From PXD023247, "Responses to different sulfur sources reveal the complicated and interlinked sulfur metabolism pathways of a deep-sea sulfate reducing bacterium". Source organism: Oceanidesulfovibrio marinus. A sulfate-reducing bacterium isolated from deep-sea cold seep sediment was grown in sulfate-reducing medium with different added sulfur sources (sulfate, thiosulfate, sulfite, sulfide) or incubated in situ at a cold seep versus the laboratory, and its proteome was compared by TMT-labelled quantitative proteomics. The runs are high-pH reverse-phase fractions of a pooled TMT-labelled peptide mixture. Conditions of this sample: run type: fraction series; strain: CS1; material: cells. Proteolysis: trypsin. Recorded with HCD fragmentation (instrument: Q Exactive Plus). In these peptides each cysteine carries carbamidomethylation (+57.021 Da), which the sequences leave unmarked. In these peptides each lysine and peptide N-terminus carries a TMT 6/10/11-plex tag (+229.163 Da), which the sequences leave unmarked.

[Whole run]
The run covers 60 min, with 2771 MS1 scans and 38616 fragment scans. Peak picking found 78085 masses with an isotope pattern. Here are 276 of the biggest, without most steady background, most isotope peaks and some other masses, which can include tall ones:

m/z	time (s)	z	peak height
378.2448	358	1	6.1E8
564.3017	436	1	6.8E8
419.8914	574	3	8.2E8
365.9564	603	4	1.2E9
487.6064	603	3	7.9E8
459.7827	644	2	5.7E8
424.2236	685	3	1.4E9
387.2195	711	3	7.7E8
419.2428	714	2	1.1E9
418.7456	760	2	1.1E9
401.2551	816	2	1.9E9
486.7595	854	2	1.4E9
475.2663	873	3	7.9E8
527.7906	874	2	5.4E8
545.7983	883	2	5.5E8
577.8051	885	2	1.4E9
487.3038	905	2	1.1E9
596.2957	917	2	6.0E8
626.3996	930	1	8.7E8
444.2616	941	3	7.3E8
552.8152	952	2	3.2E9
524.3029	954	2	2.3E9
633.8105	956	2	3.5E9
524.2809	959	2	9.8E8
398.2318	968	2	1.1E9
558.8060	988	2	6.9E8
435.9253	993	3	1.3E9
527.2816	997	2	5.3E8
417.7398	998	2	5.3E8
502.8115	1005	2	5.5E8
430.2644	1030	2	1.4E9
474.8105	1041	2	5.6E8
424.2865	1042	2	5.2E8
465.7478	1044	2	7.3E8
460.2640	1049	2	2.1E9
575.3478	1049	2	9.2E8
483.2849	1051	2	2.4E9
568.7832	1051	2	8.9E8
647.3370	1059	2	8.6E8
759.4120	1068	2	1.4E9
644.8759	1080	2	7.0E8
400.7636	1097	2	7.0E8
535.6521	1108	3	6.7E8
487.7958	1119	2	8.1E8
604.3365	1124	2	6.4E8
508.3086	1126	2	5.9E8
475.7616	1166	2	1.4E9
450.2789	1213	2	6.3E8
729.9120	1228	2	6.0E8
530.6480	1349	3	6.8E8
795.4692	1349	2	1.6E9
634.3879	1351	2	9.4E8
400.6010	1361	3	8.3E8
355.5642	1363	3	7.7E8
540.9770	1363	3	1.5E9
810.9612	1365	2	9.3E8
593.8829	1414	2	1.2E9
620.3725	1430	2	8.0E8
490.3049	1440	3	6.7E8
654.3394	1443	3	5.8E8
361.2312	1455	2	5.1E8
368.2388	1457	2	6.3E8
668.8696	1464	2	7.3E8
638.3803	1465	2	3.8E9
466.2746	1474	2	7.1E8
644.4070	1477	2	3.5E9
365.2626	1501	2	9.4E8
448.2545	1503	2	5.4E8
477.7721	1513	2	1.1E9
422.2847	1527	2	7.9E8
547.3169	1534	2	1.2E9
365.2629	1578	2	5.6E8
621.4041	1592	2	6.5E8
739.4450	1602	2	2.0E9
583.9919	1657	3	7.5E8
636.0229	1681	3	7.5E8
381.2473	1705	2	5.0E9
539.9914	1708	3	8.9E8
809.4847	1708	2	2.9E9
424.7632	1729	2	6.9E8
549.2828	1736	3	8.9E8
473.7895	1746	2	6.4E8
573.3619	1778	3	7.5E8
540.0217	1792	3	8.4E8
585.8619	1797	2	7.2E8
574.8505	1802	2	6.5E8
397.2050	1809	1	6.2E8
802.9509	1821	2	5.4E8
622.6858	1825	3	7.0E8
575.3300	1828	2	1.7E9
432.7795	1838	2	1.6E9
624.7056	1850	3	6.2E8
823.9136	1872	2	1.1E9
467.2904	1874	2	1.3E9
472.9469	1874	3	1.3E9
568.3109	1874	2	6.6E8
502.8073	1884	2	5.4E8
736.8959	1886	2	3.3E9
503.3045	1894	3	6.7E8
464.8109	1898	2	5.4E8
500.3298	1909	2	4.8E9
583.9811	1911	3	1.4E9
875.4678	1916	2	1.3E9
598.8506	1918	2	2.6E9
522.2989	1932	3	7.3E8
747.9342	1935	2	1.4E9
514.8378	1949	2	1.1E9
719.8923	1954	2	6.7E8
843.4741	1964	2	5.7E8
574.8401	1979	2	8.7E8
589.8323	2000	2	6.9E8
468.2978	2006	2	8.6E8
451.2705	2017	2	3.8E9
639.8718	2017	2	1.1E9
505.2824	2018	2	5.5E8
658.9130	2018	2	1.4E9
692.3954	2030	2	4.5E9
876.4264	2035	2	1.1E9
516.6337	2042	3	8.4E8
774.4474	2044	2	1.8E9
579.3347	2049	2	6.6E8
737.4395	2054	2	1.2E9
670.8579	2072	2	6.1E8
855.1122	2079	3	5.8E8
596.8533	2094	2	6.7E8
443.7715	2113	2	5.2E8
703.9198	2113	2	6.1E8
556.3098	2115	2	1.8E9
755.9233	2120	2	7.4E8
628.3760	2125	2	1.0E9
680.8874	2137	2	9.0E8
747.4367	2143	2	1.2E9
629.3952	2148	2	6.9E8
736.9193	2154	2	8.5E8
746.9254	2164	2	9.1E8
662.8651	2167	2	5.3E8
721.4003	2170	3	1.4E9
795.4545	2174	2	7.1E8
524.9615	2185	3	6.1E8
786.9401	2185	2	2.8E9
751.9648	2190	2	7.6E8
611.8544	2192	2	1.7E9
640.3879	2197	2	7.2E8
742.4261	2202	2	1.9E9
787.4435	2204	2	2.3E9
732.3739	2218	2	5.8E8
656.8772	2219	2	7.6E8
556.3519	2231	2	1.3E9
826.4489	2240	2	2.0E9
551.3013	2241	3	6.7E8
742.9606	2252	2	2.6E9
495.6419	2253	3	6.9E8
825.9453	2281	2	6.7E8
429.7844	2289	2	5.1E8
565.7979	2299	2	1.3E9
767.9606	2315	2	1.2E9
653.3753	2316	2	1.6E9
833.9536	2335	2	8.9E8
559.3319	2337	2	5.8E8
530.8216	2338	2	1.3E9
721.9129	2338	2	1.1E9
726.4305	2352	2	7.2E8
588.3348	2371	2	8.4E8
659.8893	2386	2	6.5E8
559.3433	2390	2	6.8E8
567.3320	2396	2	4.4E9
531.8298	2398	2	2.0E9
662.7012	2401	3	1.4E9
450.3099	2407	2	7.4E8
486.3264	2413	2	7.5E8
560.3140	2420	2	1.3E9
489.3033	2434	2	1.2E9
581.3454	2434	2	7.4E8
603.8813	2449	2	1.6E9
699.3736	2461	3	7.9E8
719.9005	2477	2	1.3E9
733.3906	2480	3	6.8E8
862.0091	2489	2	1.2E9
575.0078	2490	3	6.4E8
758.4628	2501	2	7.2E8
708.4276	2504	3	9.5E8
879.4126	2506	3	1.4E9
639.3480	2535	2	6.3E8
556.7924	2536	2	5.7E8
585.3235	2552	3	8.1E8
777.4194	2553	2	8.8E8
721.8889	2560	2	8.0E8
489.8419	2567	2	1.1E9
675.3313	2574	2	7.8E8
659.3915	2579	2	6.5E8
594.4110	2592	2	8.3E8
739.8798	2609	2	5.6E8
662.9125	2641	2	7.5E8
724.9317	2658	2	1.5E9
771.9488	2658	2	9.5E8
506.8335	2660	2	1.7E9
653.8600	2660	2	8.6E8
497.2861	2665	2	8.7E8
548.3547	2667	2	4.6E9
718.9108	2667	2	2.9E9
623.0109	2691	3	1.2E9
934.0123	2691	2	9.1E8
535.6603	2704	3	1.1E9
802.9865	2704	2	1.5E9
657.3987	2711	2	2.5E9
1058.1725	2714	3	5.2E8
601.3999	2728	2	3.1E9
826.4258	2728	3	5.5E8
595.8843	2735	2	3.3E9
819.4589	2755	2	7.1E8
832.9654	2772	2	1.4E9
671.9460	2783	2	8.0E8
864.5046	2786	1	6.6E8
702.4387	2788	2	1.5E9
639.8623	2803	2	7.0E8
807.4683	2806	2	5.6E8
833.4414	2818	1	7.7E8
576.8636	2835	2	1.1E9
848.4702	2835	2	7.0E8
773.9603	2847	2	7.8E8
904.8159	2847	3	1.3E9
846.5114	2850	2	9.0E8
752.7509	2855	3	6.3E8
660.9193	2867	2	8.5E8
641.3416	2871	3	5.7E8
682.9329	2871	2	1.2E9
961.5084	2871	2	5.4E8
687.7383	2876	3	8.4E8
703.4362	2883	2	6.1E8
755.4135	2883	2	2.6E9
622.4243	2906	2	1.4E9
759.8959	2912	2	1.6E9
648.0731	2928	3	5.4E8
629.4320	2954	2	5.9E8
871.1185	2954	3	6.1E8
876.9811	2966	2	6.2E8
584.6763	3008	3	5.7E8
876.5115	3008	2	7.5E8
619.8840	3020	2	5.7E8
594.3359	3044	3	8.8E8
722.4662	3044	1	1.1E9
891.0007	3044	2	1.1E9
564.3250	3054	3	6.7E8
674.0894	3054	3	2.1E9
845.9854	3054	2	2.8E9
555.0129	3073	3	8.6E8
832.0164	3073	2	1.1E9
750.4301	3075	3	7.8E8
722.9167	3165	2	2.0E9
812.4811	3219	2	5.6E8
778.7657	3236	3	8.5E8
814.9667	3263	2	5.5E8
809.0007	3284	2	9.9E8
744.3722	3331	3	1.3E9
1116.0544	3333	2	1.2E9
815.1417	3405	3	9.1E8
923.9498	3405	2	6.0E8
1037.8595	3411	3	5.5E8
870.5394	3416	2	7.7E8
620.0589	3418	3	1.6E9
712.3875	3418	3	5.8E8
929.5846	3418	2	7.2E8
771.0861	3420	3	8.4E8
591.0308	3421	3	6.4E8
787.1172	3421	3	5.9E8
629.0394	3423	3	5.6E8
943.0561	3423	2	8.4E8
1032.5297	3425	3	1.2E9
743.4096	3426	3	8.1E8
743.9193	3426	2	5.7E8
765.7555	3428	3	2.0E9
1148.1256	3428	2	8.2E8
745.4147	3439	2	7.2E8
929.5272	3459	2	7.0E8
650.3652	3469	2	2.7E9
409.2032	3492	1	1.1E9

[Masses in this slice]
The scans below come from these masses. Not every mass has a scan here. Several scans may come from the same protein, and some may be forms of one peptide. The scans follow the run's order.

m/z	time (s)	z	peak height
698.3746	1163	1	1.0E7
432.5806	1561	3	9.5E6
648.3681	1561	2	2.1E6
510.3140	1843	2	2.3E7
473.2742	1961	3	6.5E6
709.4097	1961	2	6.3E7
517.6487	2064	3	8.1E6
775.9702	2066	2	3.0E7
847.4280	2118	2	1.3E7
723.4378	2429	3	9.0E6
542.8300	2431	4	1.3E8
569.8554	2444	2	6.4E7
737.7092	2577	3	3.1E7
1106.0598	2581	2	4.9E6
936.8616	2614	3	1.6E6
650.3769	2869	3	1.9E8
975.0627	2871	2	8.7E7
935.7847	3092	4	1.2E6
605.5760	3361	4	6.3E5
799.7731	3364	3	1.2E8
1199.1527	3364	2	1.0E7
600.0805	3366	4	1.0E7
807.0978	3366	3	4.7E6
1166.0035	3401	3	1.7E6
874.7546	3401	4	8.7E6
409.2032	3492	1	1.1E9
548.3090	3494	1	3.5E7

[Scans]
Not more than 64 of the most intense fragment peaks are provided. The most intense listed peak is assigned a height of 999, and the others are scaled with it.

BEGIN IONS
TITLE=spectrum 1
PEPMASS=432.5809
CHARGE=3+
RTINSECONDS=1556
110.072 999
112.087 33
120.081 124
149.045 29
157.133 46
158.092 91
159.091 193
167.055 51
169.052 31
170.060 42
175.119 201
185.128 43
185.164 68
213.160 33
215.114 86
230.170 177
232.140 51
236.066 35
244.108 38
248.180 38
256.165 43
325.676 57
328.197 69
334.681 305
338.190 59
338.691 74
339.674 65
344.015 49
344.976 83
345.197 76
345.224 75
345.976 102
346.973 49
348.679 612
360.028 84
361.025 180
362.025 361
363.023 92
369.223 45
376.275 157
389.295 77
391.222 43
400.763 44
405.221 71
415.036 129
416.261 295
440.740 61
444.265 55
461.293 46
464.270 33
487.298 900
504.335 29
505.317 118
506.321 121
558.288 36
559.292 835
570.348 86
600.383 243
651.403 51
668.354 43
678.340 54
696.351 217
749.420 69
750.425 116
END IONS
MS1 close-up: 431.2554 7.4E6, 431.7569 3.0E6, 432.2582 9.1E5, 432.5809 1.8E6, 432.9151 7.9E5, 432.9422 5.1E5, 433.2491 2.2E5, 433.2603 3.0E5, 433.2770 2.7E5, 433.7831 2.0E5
Ions assigned: {"y(1)": 175.119, "y(2)": 232.140, "y(3)": 345.224, "y(4)": 416.261, "y(5)": 487.298, "y(6)": 600.383, "y(7)^2+": 369.223, "b(1)": 345.197, "b(2)": 444.265, "b(3)": 559.292, "b(4)": 696.351, "b(4)^2+": 348.679, "b(5)^2+": 405.221, "b(6)^2+": 440.740, "y(1)-NH3": 158.092, "y(2)-NH3": 215.114, "y(3)-NH3": 328.197, "b(4)-H2O": 678.340, "b(4)-H2O^2+": 339.674, "a(4)": 668.354, "LA-CO internal": 157.133, "LA internal": 185.128, "LAA internal": 256.165, "imm(H)": 110.072, "imm(R-NH3)": 112.087, "whole tag": 230.170}
ID: DVDHLAALGR
Confidence in the match: 0.99
Source protein: Ribonuclease II (DQK91_04835, A0A6P1ZNT8)

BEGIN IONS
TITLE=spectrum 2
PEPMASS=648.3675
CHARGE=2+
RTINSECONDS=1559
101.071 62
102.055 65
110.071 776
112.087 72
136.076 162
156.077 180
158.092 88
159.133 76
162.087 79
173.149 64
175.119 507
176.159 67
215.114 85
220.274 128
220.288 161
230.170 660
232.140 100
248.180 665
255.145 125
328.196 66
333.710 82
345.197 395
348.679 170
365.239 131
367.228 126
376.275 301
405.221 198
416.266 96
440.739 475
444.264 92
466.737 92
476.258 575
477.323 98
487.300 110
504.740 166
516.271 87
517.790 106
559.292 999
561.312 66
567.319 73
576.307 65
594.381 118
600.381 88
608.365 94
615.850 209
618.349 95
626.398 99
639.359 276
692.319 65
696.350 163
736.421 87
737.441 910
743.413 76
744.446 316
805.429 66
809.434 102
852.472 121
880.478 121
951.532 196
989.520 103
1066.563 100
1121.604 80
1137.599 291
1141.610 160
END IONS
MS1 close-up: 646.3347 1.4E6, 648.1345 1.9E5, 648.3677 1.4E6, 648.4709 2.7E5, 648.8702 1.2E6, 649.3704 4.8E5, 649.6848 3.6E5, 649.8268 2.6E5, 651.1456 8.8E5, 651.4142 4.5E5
Same neutral mass as scan 1, in a different charge state and at about the same time. The peaks in common include that scan's b(3), b(4), b(5)^2+, b(6)^2+, y(1), y(2), y(5) and y(6).
Ions assigned: {"y(1)": 175.119, "y(2)": 232.140, "y(5)": 487.300, "y(6)": 600.381, "y(7)": 737.441, "y(8)": 852.472, "y(9)": 951.532, "b(1)": 345.197, "b(2)": 444.264, "b(3)": 559.292, "b(4)": 696.350, "b(5)": 809.434, "b(5)^2+": 405.221, "b(6)": 880.478, "b(6)^2+": 440.739, "b(7)^2+": 476.258, "b(9)": 1121.604, "b(9)^2+": 561.312, "y(1)-NH3": 158.092, "y(2)-NH3": 215.114, "y(3)-NH3": 328.196, "prec-H2O^2+": 639.359, "imm(H)": 110.071, "imm(R-NH3)": 112.087, "whole tag": 230.170}
ID: DVDHLAALGR
Confidence in the match: 0.99
Source protein: Ribonuclease II (DQK91_04835, A0A6P1ZNT8)

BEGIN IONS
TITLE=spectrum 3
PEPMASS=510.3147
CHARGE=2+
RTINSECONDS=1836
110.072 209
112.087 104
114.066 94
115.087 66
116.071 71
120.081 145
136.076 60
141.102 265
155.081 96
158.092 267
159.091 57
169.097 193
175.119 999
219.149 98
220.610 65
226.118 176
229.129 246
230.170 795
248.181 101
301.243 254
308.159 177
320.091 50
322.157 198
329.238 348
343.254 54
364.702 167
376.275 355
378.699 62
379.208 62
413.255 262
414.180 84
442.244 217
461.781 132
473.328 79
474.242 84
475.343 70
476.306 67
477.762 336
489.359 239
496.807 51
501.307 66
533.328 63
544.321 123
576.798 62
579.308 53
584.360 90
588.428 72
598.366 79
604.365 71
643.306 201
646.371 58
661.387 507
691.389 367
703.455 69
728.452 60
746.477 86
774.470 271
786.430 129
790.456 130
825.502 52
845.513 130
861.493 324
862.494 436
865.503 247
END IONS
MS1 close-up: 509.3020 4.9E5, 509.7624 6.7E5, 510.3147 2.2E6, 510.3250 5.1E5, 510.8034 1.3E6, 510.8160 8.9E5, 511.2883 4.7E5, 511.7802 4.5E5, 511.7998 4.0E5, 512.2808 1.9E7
Ions assigned: {"y(1)": 175.119, "y(6)": 544.321, "y(7)": 691.389, "b(1)": 329.238, "b(2)": 476.306, "b(3)": 533.328, "b(4)": 604.365, "b(5)": 661.387, "b(6)": 774.470, "b(7)": 845.513, "y(1)-NH3": 158.092, "y(2)-NH3": 229.129, "a(1)": 301.243, "a(6)": 746.477, "prec-H2O^2+": 501.307, "imm(R-NH3)": 112.087, "imm(F)": 120.081, "whole tag": 230.170}
ID: VFGAGIAR
Confidence in the match: 0.99
Source protein: Amine oxidase (E8L03_18275, A0ABX6NM95)

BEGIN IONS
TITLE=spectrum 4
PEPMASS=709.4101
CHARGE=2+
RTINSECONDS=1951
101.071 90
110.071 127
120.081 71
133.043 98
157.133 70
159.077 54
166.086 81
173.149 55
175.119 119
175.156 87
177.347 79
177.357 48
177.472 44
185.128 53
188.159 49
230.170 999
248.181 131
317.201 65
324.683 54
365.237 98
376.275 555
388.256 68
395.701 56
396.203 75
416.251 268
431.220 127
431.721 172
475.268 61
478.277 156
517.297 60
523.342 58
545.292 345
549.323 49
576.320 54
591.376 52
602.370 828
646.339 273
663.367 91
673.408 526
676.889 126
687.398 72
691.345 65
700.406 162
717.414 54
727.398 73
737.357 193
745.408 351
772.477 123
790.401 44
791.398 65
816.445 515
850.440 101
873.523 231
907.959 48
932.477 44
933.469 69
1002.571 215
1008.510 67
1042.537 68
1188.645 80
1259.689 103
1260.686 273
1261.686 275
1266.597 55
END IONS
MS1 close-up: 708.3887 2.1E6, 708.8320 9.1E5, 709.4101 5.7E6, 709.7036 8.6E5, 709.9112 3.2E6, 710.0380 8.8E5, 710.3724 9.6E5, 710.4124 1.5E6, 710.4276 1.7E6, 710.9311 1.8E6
Ions assigned: {"y(1)": 376.275, "y(3)": 602.370, "y(4)": 673.408, "y(5)": 772.477, "y(6)": 873.523, "y(7)": 1002.571, "b(1)": 416.251, "b(2)": 545.292, "b(3)": 646.339, "b(4)": 745.408, "b(5)": 816.445, "b(7)": 1042.537, "b(4)-H2O": 727.398, "a(1)": 388.256, "a(2)": 517.297, "a(4)": 717.414, "prec-H2O^2+": 700.406, "whole tag": 230.170}
ID: WETVAPEK
Confidence in the match: 0.99
Source protein: Outer membrane lipoprotein carrier protein LolA (E8L03_03775, A0ABX6NCY0)
Probably co-isolated: LAQYGVEESAIGSDGFVR (3+), giving y(1) 175.119, y(4) 478.277, y(7) 737.357, y(8) 850.440, y(10) 1008.510, y(12) 1266.597

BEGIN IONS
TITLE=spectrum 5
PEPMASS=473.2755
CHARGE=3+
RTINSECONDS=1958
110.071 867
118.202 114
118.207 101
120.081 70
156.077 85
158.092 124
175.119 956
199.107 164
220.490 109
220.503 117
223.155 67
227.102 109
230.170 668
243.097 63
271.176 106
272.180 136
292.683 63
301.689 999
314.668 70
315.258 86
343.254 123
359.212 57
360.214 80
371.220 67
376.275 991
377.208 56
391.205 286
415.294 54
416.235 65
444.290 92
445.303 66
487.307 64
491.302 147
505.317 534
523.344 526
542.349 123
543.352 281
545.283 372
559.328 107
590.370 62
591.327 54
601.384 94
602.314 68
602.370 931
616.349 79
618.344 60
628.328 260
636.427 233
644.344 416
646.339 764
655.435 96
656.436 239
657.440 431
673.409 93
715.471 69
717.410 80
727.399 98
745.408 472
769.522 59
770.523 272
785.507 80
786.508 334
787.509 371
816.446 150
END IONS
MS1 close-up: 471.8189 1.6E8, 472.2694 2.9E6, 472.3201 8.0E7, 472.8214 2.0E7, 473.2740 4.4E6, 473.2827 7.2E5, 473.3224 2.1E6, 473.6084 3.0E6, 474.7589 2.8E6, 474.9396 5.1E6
The same neutral mass as scan 4, in a different charge state and at about the same time. Shared peaks include that scan's b(3), b(4), b(5), y(1), y(3) and y(4).
Ions assigned: {"y(1)": 376.275, "y(2)": 505.317, "y(3)": 602.370, "y(3)^2+": 301.689, "y(4)": 673.409, "b(3)": 646.339, "b(4)": 745.408, "b(5)": 816.446, "y(2)-H2O": 487.307, "y(3)-H2O^2+": 292.683, "b(3)-H2O": 628.328, "b(4)-H2O": 727.399, "a(3)": 618.344, "a(4)": 717.410, "whole tag": 230.170}
ID: WETVAPEK
Confidence in the match: 0.99
Source protein: Outer membrane lipoprotein carrier protein LolA (E8L03_03775, A0ABX6NCY0)

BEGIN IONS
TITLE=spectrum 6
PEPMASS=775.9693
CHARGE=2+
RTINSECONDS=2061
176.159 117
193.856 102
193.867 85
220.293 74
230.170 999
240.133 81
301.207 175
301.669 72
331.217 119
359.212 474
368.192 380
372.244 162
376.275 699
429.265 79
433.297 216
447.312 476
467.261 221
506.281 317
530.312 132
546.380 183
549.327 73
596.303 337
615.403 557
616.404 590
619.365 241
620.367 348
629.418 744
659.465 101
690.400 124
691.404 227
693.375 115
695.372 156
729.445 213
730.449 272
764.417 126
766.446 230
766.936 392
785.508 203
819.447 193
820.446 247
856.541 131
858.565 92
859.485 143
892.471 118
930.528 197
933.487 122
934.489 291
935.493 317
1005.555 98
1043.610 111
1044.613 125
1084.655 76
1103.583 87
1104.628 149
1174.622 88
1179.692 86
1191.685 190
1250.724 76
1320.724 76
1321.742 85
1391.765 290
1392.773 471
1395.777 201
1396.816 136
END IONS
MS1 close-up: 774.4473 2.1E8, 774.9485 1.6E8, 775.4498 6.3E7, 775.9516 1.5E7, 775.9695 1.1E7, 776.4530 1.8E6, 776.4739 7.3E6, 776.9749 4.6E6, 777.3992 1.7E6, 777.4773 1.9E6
Ions assigned: {"y(1)": 376.275, "y(2)": 447.312, "y(3)": 546.380, "y(4)": 659.465, "y(6)": 858.565, "y(9)": 1179.692, "y(10)": 1250.724, "b(1)": 301.207, "b(2)": 372.244, "b(3)": 429.265, "b(4)": 530.312, "b(5)": 693.375, "b(6)": 764.417, "b(7)": 892.471, "b(8)": 1005.555, "b(9)": 1104.628, "whole tag": 230.170}
ID: AAGTYAQLVAK
Confidence in the match: 0.99
Source protein: Large ribosomal subunit protein uL2 (rplB, A0A6P1ZCN1)
Probably co-isolated: EFLAENPAAK (2+), giving b(2) 506.281, y(4) 615.403, b(3) 619.365, b(4) 690.400, y(5) 729.445, b(5) 819.447, b(6) 933.487

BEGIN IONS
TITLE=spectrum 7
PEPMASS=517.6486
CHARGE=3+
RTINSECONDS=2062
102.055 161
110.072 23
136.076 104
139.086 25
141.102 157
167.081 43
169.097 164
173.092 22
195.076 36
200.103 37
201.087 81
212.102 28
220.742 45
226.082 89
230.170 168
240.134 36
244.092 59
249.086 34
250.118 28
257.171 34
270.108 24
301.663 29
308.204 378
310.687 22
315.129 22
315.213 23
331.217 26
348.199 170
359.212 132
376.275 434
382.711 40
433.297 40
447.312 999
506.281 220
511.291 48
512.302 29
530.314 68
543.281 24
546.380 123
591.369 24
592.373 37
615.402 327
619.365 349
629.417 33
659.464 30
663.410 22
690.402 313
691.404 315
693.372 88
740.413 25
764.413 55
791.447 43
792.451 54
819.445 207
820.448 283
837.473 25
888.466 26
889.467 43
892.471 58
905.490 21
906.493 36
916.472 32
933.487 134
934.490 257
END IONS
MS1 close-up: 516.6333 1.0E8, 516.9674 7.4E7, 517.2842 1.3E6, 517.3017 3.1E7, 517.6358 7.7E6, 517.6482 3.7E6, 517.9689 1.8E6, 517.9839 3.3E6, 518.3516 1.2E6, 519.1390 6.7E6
The same neutral mass as scan 6, at another charge and at about the same time. The peaks in common include that scan's b(4), b(5), b(6), b(7), y(1), y(2), y(3) and y(4).
Ions assigned: {"y(1)": 376.275, "y(2)": 447.312, "y(3)": 546.380, "y(4)": 659.464, "b(4)": 530.314, "b(5)": 693.372, "b(6)": 764.413, "b(7)": 892.471, "b(4)-H2O": 512.302, "imm(Y)": 136.076, "whole tag": 230.170}
ID: AAGTYAQLVAK
Confidence in the match: 0.99
Source protein: Large ribosomal subunit protein uL2 (rplB, A0A6P1ZCN1)
Probably co-isolated: EFLAENPAAK (3+), giving b(2) 506.281, y(4) 615.402, b(3) 619.365, b(4) 690.402, b(5) 819.445, b(6) 933.487

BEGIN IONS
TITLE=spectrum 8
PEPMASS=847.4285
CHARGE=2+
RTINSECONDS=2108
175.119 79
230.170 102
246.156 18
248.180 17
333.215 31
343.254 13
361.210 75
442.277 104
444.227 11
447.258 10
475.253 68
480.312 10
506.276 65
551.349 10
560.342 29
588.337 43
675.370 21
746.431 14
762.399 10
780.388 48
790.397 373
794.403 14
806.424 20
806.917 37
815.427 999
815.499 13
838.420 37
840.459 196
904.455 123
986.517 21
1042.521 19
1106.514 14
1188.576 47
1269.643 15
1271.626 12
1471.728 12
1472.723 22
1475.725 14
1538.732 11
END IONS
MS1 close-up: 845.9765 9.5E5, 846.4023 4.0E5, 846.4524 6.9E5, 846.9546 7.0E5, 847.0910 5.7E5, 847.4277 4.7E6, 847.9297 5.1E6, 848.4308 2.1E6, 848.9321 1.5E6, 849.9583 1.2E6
Ions assigned: {"y(1)": 175.119, "y(2)": 246.156, "y(4)": 506.276, "y(8)": 904.455, "y(10)": 1106.514, "b(1)": 361.210, "b(2)": 475.253, "b(3)": 588.337, "b(4)": 675.370, "b(5)": 790.397, "b(7)": 986.517, "b(9)": 1188.576, "y(4)-CH4SO": 442.277, "y(8)-CH4SO": 840.459, "y(10)-CH4SO": 1042.521, "y(12)-CH4SO": 1269.643, "a(1)": 333.215, "a(2)": 447.258, "a(3)": 560.342, "a(5)": 762.399, "prec-CH4SO^2+": 815.427, "prec-H2O^2+": 838.420, "whole tag": 230.170}
ID: MNISDPVSDM[Oxidation]LAR
Confidence in the match: 0.99
Source protein: Small ribosomal subunit protein uS8 (rpsH, A0A6P1ZCN8)

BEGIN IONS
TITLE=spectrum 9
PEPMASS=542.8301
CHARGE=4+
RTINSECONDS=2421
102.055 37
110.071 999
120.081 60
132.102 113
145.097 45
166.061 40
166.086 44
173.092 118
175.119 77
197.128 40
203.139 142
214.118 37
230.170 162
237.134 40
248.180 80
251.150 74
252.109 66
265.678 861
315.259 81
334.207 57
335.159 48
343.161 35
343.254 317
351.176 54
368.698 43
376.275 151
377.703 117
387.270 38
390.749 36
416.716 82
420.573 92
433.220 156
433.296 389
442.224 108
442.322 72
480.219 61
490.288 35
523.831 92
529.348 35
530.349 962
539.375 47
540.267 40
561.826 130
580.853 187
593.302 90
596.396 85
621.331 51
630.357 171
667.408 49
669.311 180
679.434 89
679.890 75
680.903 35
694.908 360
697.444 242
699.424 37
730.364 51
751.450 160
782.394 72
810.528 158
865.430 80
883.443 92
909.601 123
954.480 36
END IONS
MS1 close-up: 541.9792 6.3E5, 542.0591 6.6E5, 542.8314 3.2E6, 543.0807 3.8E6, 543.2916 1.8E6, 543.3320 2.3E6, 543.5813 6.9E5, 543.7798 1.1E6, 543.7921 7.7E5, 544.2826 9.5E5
Ions assigned: {"y(1)": 376.275, "y(2)": 433.296, "y(3)": 530.349, "y(3)^2+": 265.678, "y(4)": 667.408, "y(4)^2+": 334.207, "y(5)^2+": 390.749, "y(8)^2+": 561.826, "y(9)^2+": 630.357, "y(9)^3+": 420.573, "y(10)^2+": 679.890, "b(1)": 343.254, "b(3)": 539.375, "b(4)": 596.396, "b(5)": 697.444, "b(6)": 810.528, "b(7)": 909.601, "b(8)^2+": 523.831, "b(9)^2+": 580.853, "b(11)^2+": 694.908, "b(12)^2+": 751.450, "b(5)-H2O": 679.434, "a(1)": 315.259, "PV internal": 197.128, "NV internal": 214.118, "VH internal": 237.134, "LH internal": 251.150, "HN internal": 252.109, "NVE internal": 343.161, "VHN internal": 351.176, "HNVE internal": 480.219, "imm(E)": 102.055, "imm(H)": 110.071, "whole tag": 230.170}
ID: IPVGTIVHNVELHPGK
Confidence in the match: 0.99
Source protein: Large ribosomal subunit protein uL2 (rplB, A0A6P1ZCN1)

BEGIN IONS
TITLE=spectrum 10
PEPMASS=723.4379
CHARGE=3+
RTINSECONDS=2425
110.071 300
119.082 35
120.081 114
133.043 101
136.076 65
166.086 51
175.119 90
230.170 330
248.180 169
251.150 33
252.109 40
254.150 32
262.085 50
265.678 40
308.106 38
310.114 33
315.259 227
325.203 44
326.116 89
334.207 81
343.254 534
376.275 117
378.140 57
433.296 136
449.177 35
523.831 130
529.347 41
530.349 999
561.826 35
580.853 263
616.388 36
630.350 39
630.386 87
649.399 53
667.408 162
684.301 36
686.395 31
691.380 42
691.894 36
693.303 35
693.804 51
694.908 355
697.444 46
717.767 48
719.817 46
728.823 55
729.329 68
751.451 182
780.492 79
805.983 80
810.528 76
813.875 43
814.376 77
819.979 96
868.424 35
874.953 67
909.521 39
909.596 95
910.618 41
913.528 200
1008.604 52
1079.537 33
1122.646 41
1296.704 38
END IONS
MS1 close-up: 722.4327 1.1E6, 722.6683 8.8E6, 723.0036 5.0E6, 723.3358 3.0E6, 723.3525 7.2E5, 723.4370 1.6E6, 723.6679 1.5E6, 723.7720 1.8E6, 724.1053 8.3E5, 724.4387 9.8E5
The same neutral mass as scan 9, at another charge and at about the same time. Shared peaks include that scan's y(1), y(2), y(3), y(3)^2+, y(4), y(4)^2+, y(8)^2+ and y(9)^2+.
Ions assigned: {"y(1)": 376.275, "y(2)": 433.296, "y(3)": 530.349, "y(3)^2+": 265.678, "y(4)": 667.408, "y(4)^2+": 334.207, "y(5)": 780.492, "y(7)": 1008.604, "y(8)": 1122.646, "y(8)^2+": 561.826, "y(9)^2+": 630.350, "y(15)^2+": 913.528, "b(1)": 343.254, "b(5)": 697.444, "b(6)": 810.528, "b(7)": 909.596, "b(8)^2+": 523.831, "b(9)^2+": 580.853, "b(10)^2+": 630.386, "b(11)^2+": 694.908, "b(12)^2+": 751.451, "b(13)^2+": 819.979, "y(4)-H2O": 649.399, "b(11)-NH3^2+": 686.395, "a(1)": 315.259, "prec-NH3^3+": 717.767, "LH internal": 251.150, "HN internal": 252.109, "PVG internal": 254.150, "imm(H)": 110.071, "whole tag": 230.170}
ID: IPVGTIVHNVELHPGK
Confidence in the match: 0.99
Source protein: Large ribosomal subunit protein uL2 (rplB, A0A6P1ZCN1)

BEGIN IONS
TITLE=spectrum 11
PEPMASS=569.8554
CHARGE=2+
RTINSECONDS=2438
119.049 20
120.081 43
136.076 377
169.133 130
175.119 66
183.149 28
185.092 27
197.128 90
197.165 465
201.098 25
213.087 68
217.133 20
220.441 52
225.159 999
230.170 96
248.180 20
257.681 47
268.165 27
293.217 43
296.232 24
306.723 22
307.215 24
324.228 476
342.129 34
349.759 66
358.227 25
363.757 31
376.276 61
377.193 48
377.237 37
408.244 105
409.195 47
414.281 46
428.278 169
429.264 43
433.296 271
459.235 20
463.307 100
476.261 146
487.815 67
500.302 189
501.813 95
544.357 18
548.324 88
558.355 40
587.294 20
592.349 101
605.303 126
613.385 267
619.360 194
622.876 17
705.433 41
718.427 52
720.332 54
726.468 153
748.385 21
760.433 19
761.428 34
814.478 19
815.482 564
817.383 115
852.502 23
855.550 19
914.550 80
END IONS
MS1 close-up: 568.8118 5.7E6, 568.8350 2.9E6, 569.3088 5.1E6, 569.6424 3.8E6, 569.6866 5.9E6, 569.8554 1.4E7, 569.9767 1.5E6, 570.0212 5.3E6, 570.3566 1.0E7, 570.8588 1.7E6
Ions assigned: none made
ID: no reliable match
Several fragments fit a peptide of similar m/z: QAAILYPDEPFGR (3+), giving y(1) 175.119, b(2) 429.264, y(4) 476.261, b(3) 500.302, y(5) 605.303, b(4) 613.385, y(6) 720.332, b(5) 726.468, y(7) 817.383

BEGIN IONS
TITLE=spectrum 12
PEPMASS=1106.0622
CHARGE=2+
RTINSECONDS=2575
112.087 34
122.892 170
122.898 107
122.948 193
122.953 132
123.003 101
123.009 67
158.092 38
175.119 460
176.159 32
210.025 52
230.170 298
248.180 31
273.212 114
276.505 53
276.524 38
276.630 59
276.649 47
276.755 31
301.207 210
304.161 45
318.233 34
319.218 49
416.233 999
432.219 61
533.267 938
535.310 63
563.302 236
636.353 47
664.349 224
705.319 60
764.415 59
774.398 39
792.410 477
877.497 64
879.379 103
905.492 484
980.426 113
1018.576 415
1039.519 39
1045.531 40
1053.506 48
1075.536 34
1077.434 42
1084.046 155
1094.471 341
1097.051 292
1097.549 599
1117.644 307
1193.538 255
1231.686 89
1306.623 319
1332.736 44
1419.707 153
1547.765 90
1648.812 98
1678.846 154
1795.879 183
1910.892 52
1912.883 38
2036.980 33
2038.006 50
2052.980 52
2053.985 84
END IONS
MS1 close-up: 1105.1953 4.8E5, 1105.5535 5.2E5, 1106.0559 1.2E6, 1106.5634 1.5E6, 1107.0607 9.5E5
Ions assigned: {"y(1)": 175.119, "y(2)": 304.161, "y(3)": 432.219, "y(4)": 533.267, "y(6)": 705.319, "y(8)": 879.379, "y(9)": 980.426, "y(10)": 1094.471, "y(11)": 1193.538, "y(12)": 1306.623, "y(13)": 1419.707, "y(14)": 1547.765, "y(15)": 1648.812, "y(16)": 1795.879, "y(17)": 1910.892, "b(1)": 301.207, "b(2)": 416.233, "b(3)": 563.302, "b(4)": 664.349, "b(5)": 792.410, "b(6)": 905.492, "b(7)": 1018.576, "b(8)": 1117.644, "b(9)": 1231.686, "b(10)": 1332.736, "b(14)": 1678.846, "b(17)": 2036.980, "y(1)-NH3": 158.092, "y(10)-NH3": 1077.434, "a(1)": 273.212, "a(3)": 535.310, "a(4)": 636.353, "a(5)": 764.415, "a(6)": 877.497, "prec-H2O^2+": 1097.051, "prec-NH3^2+": 1097.549, "imm(R-NH3)": 112.087, "whole tag": 230.170}
ID: ADFTQILVNTSSGDTQER
Confidence in the match: 0.99
Source protein: Outer membrane lipoprotein carrier protein LolA (E8L03_03775, A0ABX6NCY0)

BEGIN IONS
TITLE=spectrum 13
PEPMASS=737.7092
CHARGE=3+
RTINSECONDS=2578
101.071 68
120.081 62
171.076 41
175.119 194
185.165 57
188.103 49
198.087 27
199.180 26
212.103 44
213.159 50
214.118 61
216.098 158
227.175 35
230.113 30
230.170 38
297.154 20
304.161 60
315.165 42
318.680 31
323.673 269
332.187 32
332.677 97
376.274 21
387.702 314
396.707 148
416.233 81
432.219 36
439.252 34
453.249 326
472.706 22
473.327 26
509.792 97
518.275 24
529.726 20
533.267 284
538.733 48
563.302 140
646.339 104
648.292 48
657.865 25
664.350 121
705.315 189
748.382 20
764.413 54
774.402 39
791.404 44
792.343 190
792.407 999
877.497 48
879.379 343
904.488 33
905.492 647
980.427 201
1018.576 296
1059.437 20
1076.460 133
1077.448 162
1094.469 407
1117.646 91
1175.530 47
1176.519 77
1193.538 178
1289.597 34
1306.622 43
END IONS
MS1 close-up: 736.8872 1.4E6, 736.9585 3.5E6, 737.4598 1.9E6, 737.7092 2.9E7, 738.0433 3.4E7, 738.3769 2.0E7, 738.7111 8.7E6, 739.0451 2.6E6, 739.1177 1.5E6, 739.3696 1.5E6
The same neutral mass as scan 12, in a different charge state and at about the same time. Recurring here: that scan's y(3), y(4), y(6), y(8), y(9), y(10), y(11) and y(12).
Ions assigned: {"y(1)": 175.119, "y(2)": 304.161, "y(3)": 432.219, "y(4)": 533.267, "y(5)": 648.292, "y(6)": 705.315, "y(7)": 792.343, "y(8)": 879.379, "y(9)": 980.427, "y(10)": 1094.469, "y(11)": 1193.538, "y(12)": 1306.622, "b(2)": 416.233, "b(3)": 563.302, "b(4)": 664.350, "b(5)": 792.407, "b(6)": 905.492, "b(7)": 1018.576, "b(8)": 1117.646, "y(10)-H2O": 1076.460, "y(10)-NH3": 1077.448, "y(10)-H2O^2+": 538.733, "y(11)-H2O": 1175.530, "y(11)-NH3": 1176.519, "y(12)-NH3": 1289.597, "b(4)-H2O": 646.339, "a(5)": 764.413, "a(6)": 877.497, "LV-CO internal": 185.165, "NT-CO internal": 188.103, "NT-H2O internal": 198.087, "IL-CO internal": 199.180, "TQ-H2O internal": 212.103, "LV internal": 213.159, "VN internal": 214.118, "NT internal": 216.098, "IL internal": 227.175, "TQ internal": 230.113, "VNT-H2O internal": 297.154, "VNT internal": 315.165, "imm(Q)": 101.071, "imm(F)": 120.081, "whole tag": 230.170}
ID: ADFTQILVNTSSGDTQER
Confidence in the match: 0.99
Source protein: Outer membrane lipoprotein carrier protein LolA (E8L03_03775, A0ABX6NCY0)

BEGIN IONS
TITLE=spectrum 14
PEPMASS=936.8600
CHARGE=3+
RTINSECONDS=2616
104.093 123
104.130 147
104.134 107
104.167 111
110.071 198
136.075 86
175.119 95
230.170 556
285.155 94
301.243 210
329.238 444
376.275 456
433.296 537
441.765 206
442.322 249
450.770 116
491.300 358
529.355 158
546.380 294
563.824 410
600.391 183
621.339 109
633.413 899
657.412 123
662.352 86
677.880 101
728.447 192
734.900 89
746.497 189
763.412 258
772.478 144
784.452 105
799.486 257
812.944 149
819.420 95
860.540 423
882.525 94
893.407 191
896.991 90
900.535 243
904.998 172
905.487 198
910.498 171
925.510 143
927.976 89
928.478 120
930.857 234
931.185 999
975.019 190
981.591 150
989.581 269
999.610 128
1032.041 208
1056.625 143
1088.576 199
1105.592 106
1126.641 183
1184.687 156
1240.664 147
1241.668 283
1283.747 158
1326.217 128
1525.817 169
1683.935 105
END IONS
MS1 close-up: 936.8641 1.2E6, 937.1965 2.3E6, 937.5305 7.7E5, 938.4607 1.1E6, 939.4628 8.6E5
Ions assigned: {"y(1)": 376.275, "y(2)": 433.296, "y(3)": 546.380, "y(4)": 633.413, "y(5)": 746.497, "y(6)": 860.540, "y(7)": 989.581, "y(8)": 1126.641, "y(8)^2+": 563.824, "y(9)": 1241.668, "y(9)^2+": 621.339, "y(10)^2+": 677.880, "y(11)^2+": 734.900, "y(12)": 1525.817, "y(12)^2+": 763.412, "y(13)^2+": 812.944, "y(15)^2+": 905.487, "y(23)^2+": 1240.664, "b(1)": 329.238, "b(2)": 442.322, "b(3)": 529.355, "b(4)": 600.391, "b(5)": 657.412, "b(6)": 728.447, "b(7)": 799.486, "b(8)": 900.535, "b(9)": 999.610, "b(10)": 1056.625, "b(11)": 1184.687, "b(12)": 1283.747, "b(17)^2+": 910.498, "b(18)^2+": 975.019, "b(19)^2+": 1032.041, "b(20)^2+": 1088.576, "b(8)-H2O": 882.525, "b(9)-H2O": 981.591, "a(1)": 301.243, "prec-H2O^3+": 930.857, "prec-NH3^3+": 931.185, "VGQ internal": 285.155, "imm(H)": 110.071, "whole tag": 230.170}
ID: VLSAGAATVGQVGNLDHENISLGK
Confidence in the match: 0.99
Source protein: Large ribosomal subunit protein uL2 (rplB, A0A6P1ZCN1)

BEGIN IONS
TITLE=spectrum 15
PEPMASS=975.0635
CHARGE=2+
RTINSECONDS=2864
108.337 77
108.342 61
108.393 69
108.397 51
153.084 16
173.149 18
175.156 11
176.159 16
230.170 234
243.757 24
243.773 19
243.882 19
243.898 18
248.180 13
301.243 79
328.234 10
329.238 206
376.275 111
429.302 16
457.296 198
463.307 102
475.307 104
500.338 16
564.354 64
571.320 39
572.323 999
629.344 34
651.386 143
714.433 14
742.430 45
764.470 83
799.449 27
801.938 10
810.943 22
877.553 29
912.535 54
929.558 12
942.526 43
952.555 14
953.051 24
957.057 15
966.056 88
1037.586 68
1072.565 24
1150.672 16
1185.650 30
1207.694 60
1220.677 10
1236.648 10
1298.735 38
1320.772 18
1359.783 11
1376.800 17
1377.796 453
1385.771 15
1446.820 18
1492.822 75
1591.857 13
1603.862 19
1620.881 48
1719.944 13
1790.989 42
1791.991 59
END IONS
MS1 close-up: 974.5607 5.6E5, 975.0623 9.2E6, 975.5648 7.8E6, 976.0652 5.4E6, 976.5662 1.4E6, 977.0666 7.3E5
Ions assigned: {"y(1)": 376.275, "y(2)": 463.307, "y(3)": 564.354, "y(4)": 651.386, "y(5)": 764.470, "y(6)": 877.553, "y(7)": 1037.586, "y(8)": 1150.672, "y(9)": 1207.694, "y(10)": 1320.772, "y(11)": 1377.796, "y(12)": 1492.822, "y(13)": 1620.881, "y(13)^2+": 810.943, "b(1)": 329.238, "b(2)": 457.296, "b(3)": 572.323, "b(4)": 629.344, "b(5)": 742.430, "b(6)": 799.449, "b(7)": 912.535, "b(8)": 1072.565, "b(9)": 1185.650, "b(10)": 1298.735, "b(11)": 1385.771, "y(11)-H2O": 1359.783, "y(13)-NH3": 1603.862, "y(13)-H2O^2+": 801.938, "a(1)": 301.243, "a(2)": 429.302, "a(5)": 714.433, "prec-H2O^2+": 966.056, "whole tag": 230.170}
ID: VQN[Deamidated]GLGICILSTSK
Confidence in the match: 0.99
Source protein: Small ribosomal subunit protein uS8 (rpsH, A0A6P1ZCN8)

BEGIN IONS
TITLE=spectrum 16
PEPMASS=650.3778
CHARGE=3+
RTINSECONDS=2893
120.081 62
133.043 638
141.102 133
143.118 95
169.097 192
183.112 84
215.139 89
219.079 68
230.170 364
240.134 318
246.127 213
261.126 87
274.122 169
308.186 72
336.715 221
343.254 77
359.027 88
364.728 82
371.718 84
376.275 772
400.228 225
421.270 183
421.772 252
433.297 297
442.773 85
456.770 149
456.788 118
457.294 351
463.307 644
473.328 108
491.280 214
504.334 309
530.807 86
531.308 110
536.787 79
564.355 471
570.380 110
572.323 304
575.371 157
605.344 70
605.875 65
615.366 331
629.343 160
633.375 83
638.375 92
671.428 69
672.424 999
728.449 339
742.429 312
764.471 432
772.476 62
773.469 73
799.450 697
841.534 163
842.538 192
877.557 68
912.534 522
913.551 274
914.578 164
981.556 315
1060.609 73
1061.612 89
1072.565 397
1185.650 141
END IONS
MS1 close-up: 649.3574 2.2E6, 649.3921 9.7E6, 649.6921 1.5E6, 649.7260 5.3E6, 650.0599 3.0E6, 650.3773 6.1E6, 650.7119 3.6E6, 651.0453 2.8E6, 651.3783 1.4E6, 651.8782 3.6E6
The same neutral mass as scan 15, in a different charge state and at about the same time. Shared peaks include scan 15's b(7), b(8), b(9), y(1), y(2), y(3), y(5) and y(6).
Ions assigned: {"y(1)": 376.275, "y(2)": 463.307, "y(3)": 564.355, "y(5)": 764.471, "y(6)": 877.557, "b(2)": 457.294, "b(3)": 572.323, "b(4)": 629.343, "b(5)": 742.429, "b(6)": 799.450, "b(7)": 912.534, "b(8)": 1072.565, "b(9)": 1185.650, "y(4)-H2O": 633.375, "imm(C(cam))": 133.043, "whole tag": 230.170}
ID: VQN[Deamidated]GLGICILSTSK
Confidence in the match: 0.99
Source protein: Small ribosomal subunit protein uS8 (rpsH, A0A6P1ZCN8)

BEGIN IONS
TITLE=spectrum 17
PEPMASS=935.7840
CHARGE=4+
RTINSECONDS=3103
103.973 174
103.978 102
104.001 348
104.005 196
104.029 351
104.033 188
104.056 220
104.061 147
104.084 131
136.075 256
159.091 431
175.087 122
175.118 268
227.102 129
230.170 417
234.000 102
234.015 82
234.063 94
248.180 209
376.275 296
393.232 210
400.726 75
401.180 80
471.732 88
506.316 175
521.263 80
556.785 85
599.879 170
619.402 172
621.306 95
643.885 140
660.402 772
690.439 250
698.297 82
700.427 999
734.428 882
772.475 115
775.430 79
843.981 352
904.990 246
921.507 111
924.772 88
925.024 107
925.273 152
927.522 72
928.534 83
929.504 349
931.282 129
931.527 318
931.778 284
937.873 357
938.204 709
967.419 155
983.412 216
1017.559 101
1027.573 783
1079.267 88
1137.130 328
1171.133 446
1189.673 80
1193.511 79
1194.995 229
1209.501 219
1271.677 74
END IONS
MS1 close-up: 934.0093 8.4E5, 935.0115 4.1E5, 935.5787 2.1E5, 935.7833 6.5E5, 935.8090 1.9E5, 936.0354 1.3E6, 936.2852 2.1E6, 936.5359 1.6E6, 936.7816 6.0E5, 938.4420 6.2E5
Ions assigned: {"y(1)": 175.118, "y(6)": 660.402, "y(7)": 775.430, "y(9)": 929.504, "y(10)^2+": 643.885, "y(11)^2+": 700.427, "y(14)^2+": 843.981, "y(20)^2+": 1137.130, "y(23)^2+": 1271.677, "y(28)^3+": 1017.559, "b(1)": 393.232, "b(2)": 506.316, "b(3)": 619.402, "b(4)": 690.439, "b(9)^2+": 599.879, "b(12)^2+": 734.428, "b(18)^2+": 1027.573, "b(21)^2+": 1171.133, "b(23)^3+": 937.873, "prec-H2O^4+": 931.282, "prec-NH3^4+": 931.527, "imm(Y)": 136.075, "whole tag": 230.170, "prec-NH3^4+ 13C": 931.778, "b(23)^3+ 13C": 938.204}
ID: YILAPVGVRPGDTLLSGDTADIKPGN[Deamidated]ALTLSR
Confidence in the match: 0.90
Source protein: Large ribosomal subunit protein uL2 (rplB, A0A6P1ZCN1)

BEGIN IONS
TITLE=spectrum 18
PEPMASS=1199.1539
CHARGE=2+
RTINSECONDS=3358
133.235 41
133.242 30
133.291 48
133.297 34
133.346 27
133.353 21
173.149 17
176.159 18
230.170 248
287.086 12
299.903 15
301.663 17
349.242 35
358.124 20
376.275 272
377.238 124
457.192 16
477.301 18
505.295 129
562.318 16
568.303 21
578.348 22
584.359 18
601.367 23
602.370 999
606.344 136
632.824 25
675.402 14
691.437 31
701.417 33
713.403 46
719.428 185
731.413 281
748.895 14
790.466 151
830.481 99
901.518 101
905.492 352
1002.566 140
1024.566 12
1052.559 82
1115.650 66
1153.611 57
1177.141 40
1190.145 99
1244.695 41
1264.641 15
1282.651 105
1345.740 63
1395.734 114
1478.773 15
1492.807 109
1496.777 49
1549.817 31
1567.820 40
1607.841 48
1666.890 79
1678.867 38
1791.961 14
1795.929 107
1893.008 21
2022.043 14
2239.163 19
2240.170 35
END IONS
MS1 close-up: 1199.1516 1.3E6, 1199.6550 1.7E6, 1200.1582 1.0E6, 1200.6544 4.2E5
Ions assigned: {"y(1)": 376.275, "y(3)": 602.370, "y(4)": 731.413, "y(5)": 830.481, "y(6)": 901.518, "y(7)": 1002.566, "y(8)": 1115.650, "y(9)": 1244.695, "y(10)": 1345.740, "y(11)": 1492.807, "y(12)": 1607.841, "y(13)": 1678.867, "y(14)": 1791.961, "b(1)": 377.238, "b(2)": 505.295, "b(3)": 606.344, "b(4)": 719.428, "b(5)": 790.466, "b(6)": 905.492, "b(7)": 1052.559, "b(8)": 1153.611, "b(9)": 1282.651, "b(10)": 1395.734, "b(11)": 1496.777, "b(12)": 1567.820, "b(13)": 1666.890, "b(14)": 1795.929, "y(3)-H2O": 584.359, "y(4)-H2O": 713.403, "b(4)-H2O": 701.417, "b(9)-H2O": 1264.641, "b(11)-H2O": 1478.773, "b(12)-H2O": 1549.817, "a(1)": 349.242, "a(2)": 477.301, "a(3)": 578.348, "a(4)": 691.437, "a(7)": 1024.566, "prec-H2O^2+": 1190.145, "whole tag": 230.170}
ID: FQTLADFTEITAVEPEK
Confidence in the match: 0.99
Source protein: Large ribosomal subunit protein uL2 (rplB, A0A6P1ZCN1)

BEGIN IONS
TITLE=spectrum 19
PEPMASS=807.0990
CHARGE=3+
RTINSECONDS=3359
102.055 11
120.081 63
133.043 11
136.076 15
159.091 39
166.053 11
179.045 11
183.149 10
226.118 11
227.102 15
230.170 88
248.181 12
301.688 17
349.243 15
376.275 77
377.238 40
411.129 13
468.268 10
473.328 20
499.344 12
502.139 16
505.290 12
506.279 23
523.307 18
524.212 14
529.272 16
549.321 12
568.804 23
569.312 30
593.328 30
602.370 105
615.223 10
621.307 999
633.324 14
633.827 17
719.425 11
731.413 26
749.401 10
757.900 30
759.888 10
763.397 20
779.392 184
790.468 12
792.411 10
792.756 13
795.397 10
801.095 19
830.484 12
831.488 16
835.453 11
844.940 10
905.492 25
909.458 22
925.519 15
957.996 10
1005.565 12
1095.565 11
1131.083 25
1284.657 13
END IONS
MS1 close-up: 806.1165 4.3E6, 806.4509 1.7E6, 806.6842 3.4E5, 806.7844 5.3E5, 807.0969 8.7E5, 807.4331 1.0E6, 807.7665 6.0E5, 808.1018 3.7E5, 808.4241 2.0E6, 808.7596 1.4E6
Compared with scan 18, this peptide measures about 21.98 Da heavier. The peaks in common include that scan's b(1), b(4), b(5), b(6), y(1), y(3), y(4) and y(5).
Ions assigned: {"y(1)": 376.275, "y(3)": 602.370, "y(3)^2+": 301.688, "y(4)": 731.413, "y(5)": 830.484, "y(11)^2+": 757.900, "y(15)^2+": 957.996, "b(1)": 377.238, "b(4)": 719.425, "b(5)": 790.468, "b(6)": 905.492, "y(8)-H2O^2+": 549.321, "a(1)": 349.243, "prec-H2O^3+": 801.095, "imm(E)": 102.055, "imm(F)": 120.081, "whole tag": 230.170}
ID: FQTLADFTEITAVEPEK and a sodium ion in place of a proton (+21.982 Da), position not fixed by the fragments
Confidence in the match: 0.90
Source protein: Large ribosomal subunit protein uL2 (rplB, A0A6P1ZCN1)

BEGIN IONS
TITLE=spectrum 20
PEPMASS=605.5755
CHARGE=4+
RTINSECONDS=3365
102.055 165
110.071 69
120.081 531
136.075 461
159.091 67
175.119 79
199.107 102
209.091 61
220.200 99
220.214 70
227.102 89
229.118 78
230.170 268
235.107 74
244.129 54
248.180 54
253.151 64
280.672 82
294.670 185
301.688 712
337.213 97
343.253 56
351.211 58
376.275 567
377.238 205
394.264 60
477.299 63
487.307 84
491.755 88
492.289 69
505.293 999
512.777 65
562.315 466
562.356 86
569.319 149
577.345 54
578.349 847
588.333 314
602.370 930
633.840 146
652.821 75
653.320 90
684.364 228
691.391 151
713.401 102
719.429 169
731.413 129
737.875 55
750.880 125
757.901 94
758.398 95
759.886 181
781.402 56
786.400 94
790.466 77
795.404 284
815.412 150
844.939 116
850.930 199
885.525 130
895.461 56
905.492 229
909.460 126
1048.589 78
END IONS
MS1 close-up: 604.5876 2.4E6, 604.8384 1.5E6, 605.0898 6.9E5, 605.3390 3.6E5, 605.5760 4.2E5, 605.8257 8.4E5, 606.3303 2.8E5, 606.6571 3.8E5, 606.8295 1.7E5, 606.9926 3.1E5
The same neutral mass and time as scan 19, whose b(4), b(5), b(6), y(3), y(3)^2+, y(4) and y(11)^2+ are here too. So it is probably the same peptide, although on its own this scan gives no match.
Ions assigned: none made
ID: unidentified

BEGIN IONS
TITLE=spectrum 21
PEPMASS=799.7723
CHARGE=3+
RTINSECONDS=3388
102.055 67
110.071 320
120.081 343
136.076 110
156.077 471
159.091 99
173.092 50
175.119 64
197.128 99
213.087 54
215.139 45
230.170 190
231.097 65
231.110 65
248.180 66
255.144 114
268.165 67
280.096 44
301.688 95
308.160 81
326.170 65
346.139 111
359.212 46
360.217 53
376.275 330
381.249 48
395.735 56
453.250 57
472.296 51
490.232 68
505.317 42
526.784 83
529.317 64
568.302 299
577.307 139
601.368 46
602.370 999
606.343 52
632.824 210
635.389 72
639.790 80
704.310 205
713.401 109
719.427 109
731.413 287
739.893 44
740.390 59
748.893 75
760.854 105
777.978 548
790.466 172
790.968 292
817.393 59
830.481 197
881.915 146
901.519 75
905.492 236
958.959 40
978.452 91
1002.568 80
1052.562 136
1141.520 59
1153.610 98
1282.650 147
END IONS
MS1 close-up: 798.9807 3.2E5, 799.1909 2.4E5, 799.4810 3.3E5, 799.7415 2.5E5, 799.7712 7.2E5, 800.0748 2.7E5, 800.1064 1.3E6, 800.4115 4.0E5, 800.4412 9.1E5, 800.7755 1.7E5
Same neutral mass as scan 18, at another charge. The peaks in common include scan 18's b(8), b(9), y(1), y(3), y(4), y(5), y(6) and y(7).
Ions assigned: {"y(1)": 376.275, "y(2)": 505.317, "y(3)": 602.370, "y(3)^2+": 301.688, "y(4)": 731.413, "y(5)": 830.481, "y(6)": 901.519, "y(7)": 1002.568, "b(3)": 606.343, "b(4)": 719.427, "b(5)": 790.466, "b(6)": 905.492, "b(7)": 1052.562, "b(8)": 1153.610, "b(9)": 1282.650, "y(4)-H2O": 713.401, "VEP-H2O internal": 308.160, "VEP internal": 326.170, "imm(E)": 102.055, "imm(F)": 120.081, "whole tag": 230.170}
ID: FQTLADFTEITAVEPEK
Confidence in the match: 0.99
Source protein: Large ribosomal subunit protein uL2 (rplB, A0A6P1ZCN1)

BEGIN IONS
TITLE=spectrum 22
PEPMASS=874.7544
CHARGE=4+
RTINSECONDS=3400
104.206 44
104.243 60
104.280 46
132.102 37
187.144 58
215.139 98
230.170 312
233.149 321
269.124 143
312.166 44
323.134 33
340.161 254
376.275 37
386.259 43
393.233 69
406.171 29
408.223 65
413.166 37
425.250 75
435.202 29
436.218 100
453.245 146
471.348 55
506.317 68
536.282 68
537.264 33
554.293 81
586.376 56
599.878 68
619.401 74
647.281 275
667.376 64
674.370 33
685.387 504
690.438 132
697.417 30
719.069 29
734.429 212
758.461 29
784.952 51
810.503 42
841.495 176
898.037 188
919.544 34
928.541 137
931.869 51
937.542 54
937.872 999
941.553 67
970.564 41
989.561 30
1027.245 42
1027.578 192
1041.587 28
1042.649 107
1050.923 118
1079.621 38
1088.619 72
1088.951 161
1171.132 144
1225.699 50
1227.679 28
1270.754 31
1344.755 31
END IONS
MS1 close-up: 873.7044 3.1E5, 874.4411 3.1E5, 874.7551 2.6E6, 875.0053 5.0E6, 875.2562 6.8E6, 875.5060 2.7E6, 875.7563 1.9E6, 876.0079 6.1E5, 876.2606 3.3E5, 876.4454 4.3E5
Relative to scan 17, this peptide measures about 244.12 Da lighter. The peaks in common include scan 17's b(2), b(3), b(4), b(9)^2+, b(12)^2+, b(18)^2+, b(21)^2+ and b(23)^3+. Shifted by that mass: scan 17's y(9) to 685.387 (y(7) here).
Ions assigned: {"y(1)": 132.102, "y(2)": 233.149, "y(7)": 685.387, "y(10)": 1270.754, "b(1)": 393.233, "b(2)": 506.317, "b(3)": 619.401, "b(4)": 690.438, "b(8)": 1042.649, "b(9)^2+": 599.878, "b(12)^2+": 734.429, "b(13)^2+": 784.952, "b(14)^2+": 841.495, "b(15)^2+": 898.037, "b(16)^2+": 941.553, "b(18)^2+": 1027.578, "b(21)^2+": 1171.132, "b(22)^2+": 1227.679, "b(23)^3+": 937.872, "b(26)^3+": 1027.245, "b(27)^3+": 1050.923, "b(28)^3+": 1088.619, "y(2)-H2O": 215.139, "y(7)-H2O": 667.376, "PGN internal": 269.124, "PGNA internal": 340.161, "PGNAL internal": 453.245, "IK internal": 471.348, "PGNALT internal": 554.293, "DIK internal": 586.376, "whole tag": 230.170, "b(28)^3+ 13C": 1088.951}
ID: YILAPVGVRPGDTLLSGDTADIKPGNALTL
Confidence in the match: 0.99
Source protein: Large ribosomal subunit protein uL2 (rplB, A0A6P1ZCN1)

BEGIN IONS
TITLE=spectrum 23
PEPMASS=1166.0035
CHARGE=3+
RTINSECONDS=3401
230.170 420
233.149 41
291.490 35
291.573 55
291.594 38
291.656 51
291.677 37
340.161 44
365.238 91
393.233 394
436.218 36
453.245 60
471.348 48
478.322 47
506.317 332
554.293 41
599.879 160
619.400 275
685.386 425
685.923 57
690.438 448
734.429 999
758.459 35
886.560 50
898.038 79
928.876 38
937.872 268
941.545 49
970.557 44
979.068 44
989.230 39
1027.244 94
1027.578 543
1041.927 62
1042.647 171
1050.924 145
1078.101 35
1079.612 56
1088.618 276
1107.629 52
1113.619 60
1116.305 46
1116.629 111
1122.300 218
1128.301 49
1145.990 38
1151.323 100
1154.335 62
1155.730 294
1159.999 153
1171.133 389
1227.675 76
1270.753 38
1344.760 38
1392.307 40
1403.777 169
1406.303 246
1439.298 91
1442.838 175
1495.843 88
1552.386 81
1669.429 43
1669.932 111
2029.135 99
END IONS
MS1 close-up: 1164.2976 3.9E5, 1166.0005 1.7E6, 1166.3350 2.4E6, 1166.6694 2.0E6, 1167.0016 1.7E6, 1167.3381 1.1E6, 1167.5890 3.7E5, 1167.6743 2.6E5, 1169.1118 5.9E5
The same neutral mass as scan 22, at another charge and at about the same time. Recurring here: that scan's b(15)^2+, b(16)^2+, b(18)^2+, b(21)^2+, b(22)^2+, y(2), y(7) and y(10).
Ions assigned: {"y(2)": 233.149, "y(7)": 685.386, "y(9)": 1155.730, "y(10)": 1270.753, "y(12)": 1442.838, "y(18)": 2029.135, "y(26)^2+": 1403.777, "y(27)^2+": 1439.298, "y(28)^2+": 1495.843, "y(29)^2+": 1552.386, "b(1)": 393.233, "b(2)": 506.317, "b(3)": 619.400, "b(4)": 690.438, "b(6)": 886.560, "b(8)": 1042.647, "b(9)^2+": 599.879, "b(12)^2+": 734.429, "b(15)^2+": 898.038, "b(16)^2+": 941.545, "b(18)^2+": 1027.578, "b(19)^2+": 1078.101, "b(20)^2+": 1113.619, "b(21)^2+": 1171.133, "b(22)^2+": 1227.675, "b(23)^2+": 1406.303, "a(1)": 365.238, "a(2)": 478.322, "prec-H2O^3+": 1159.999, "PGNA internal": 340.161, "PGNAL internal": 453.245, "IK internal": 471.348, "PGNALT internal": 554.293, "whole tag": 230.170}
ID: YILAPVGVRPGDTLLSGDTADIKPGNALTL
Confidence in the match: 0.99
Source protein: Large ribosomal subunit protein uL2 (rplB, A0A6P1ZCN1)

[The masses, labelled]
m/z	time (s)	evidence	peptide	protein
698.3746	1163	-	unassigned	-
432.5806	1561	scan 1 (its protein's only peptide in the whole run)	DVDHLAALGR	Ribonuclease II (A0A6P1ZNT8) (rests on one peptide)
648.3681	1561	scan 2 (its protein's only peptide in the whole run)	DVDHLAALGR	Ribonuclease II (A0A6P1ZNT8) (rests on one peptide)
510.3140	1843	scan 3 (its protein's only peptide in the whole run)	VFGAGIAR	Amine oxidase (A0ABX6NM95) (rests on one peptide)
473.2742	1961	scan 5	WETVAPEK	Outer membrane lipoprotein carrier protein LolA (A0ABX6NCY0)
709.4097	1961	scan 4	WETVAPEK	Outer membrane lipoprotein carrier protein LolA (A0ABX6NCY0)
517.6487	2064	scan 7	AAGTYAQLVAK	rplB
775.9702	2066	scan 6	AAGTYAQLVAK	rplB
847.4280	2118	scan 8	MNISDPVSDM[Oxidation]LAR	rpsH
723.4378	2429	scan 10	IPVGTIVHNVELHPGK	rplB
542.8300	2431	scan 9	IPVGTIVHNVELHPGK	rplB
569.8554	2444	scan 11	unassigned	-
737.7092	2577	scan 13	ADFTQILVNTSSGDTQER	Outer membrane lipoprotein carrier protein LolA (A0ABX6NCY0)
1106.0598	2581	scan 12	ADFTQILVNTSSGDTQER	Outer membrane lipoprotein carrier protein LolA (A0ABX6NCY0)
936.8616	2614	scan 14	VLSAGAATVGQVGNLDHENISLGK	rplB
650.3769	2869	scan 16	VQN[Deamidated]GLGICILSTSK	rpsH
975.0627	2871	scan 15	VQN[Deamidated]GLGICILSTSK	rpsH
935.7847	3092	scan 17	YILAPVGVRPGDTLLSGDTADIKPGN[Deamidated]ALTLSR	rplB
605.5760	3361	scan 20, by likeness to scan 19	FQTLADFTEITAVEPEK with a sodium ion in place of a proton (+21.982 Da); the site is not settled	rplB
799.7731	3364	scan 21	FQTLADFTEITAVEPEK	rplB
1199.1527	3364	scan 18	FQTLADFTEITAVEPEK	rplB
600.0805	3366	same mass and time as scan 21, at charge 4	FQTLADFTEITAVEPEK	rplB
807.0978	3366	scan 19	FQTLADFTEITAVEPEK plus a sodium ion in place of a proton (+21.982 Da), site not determined	rplB
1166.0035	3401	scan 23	YILAPVGVRPGDTLLSGDTADIKPGNALTL	rplB
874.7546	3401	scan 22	YILAPVGVRPGDTLLSGDTADIKPGNALTL	rplB
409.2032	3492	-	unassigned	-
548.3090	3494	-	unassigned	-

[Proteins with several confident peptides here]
- Scans 4, 5, 12 and 13: 2 peptides of Outer membrane lipoprotein carrier protein LolA (E8L03_03775, A0ABX6NCY0). These scans cover residues 55-72 and 86-93 of its 243 residues.
- Scans 6, 7, 9, 10, 14, 17, 18, 19, 21, 22 and 23: 6 peptides of Large ribosomal subunit protein uL2 (rplB, A0A6P1ZCN1). These scans cover residues 15-31, 103-150, 157-167 and 184-207 of its 276 residues.
- Scans 8, 15 and 16: 2 peptides of Small ribosomal subunit protein uS8 (rpsH, A0A6P1ZCN8). These scans cover residues 1-13 and 92-105 of its 127 residues.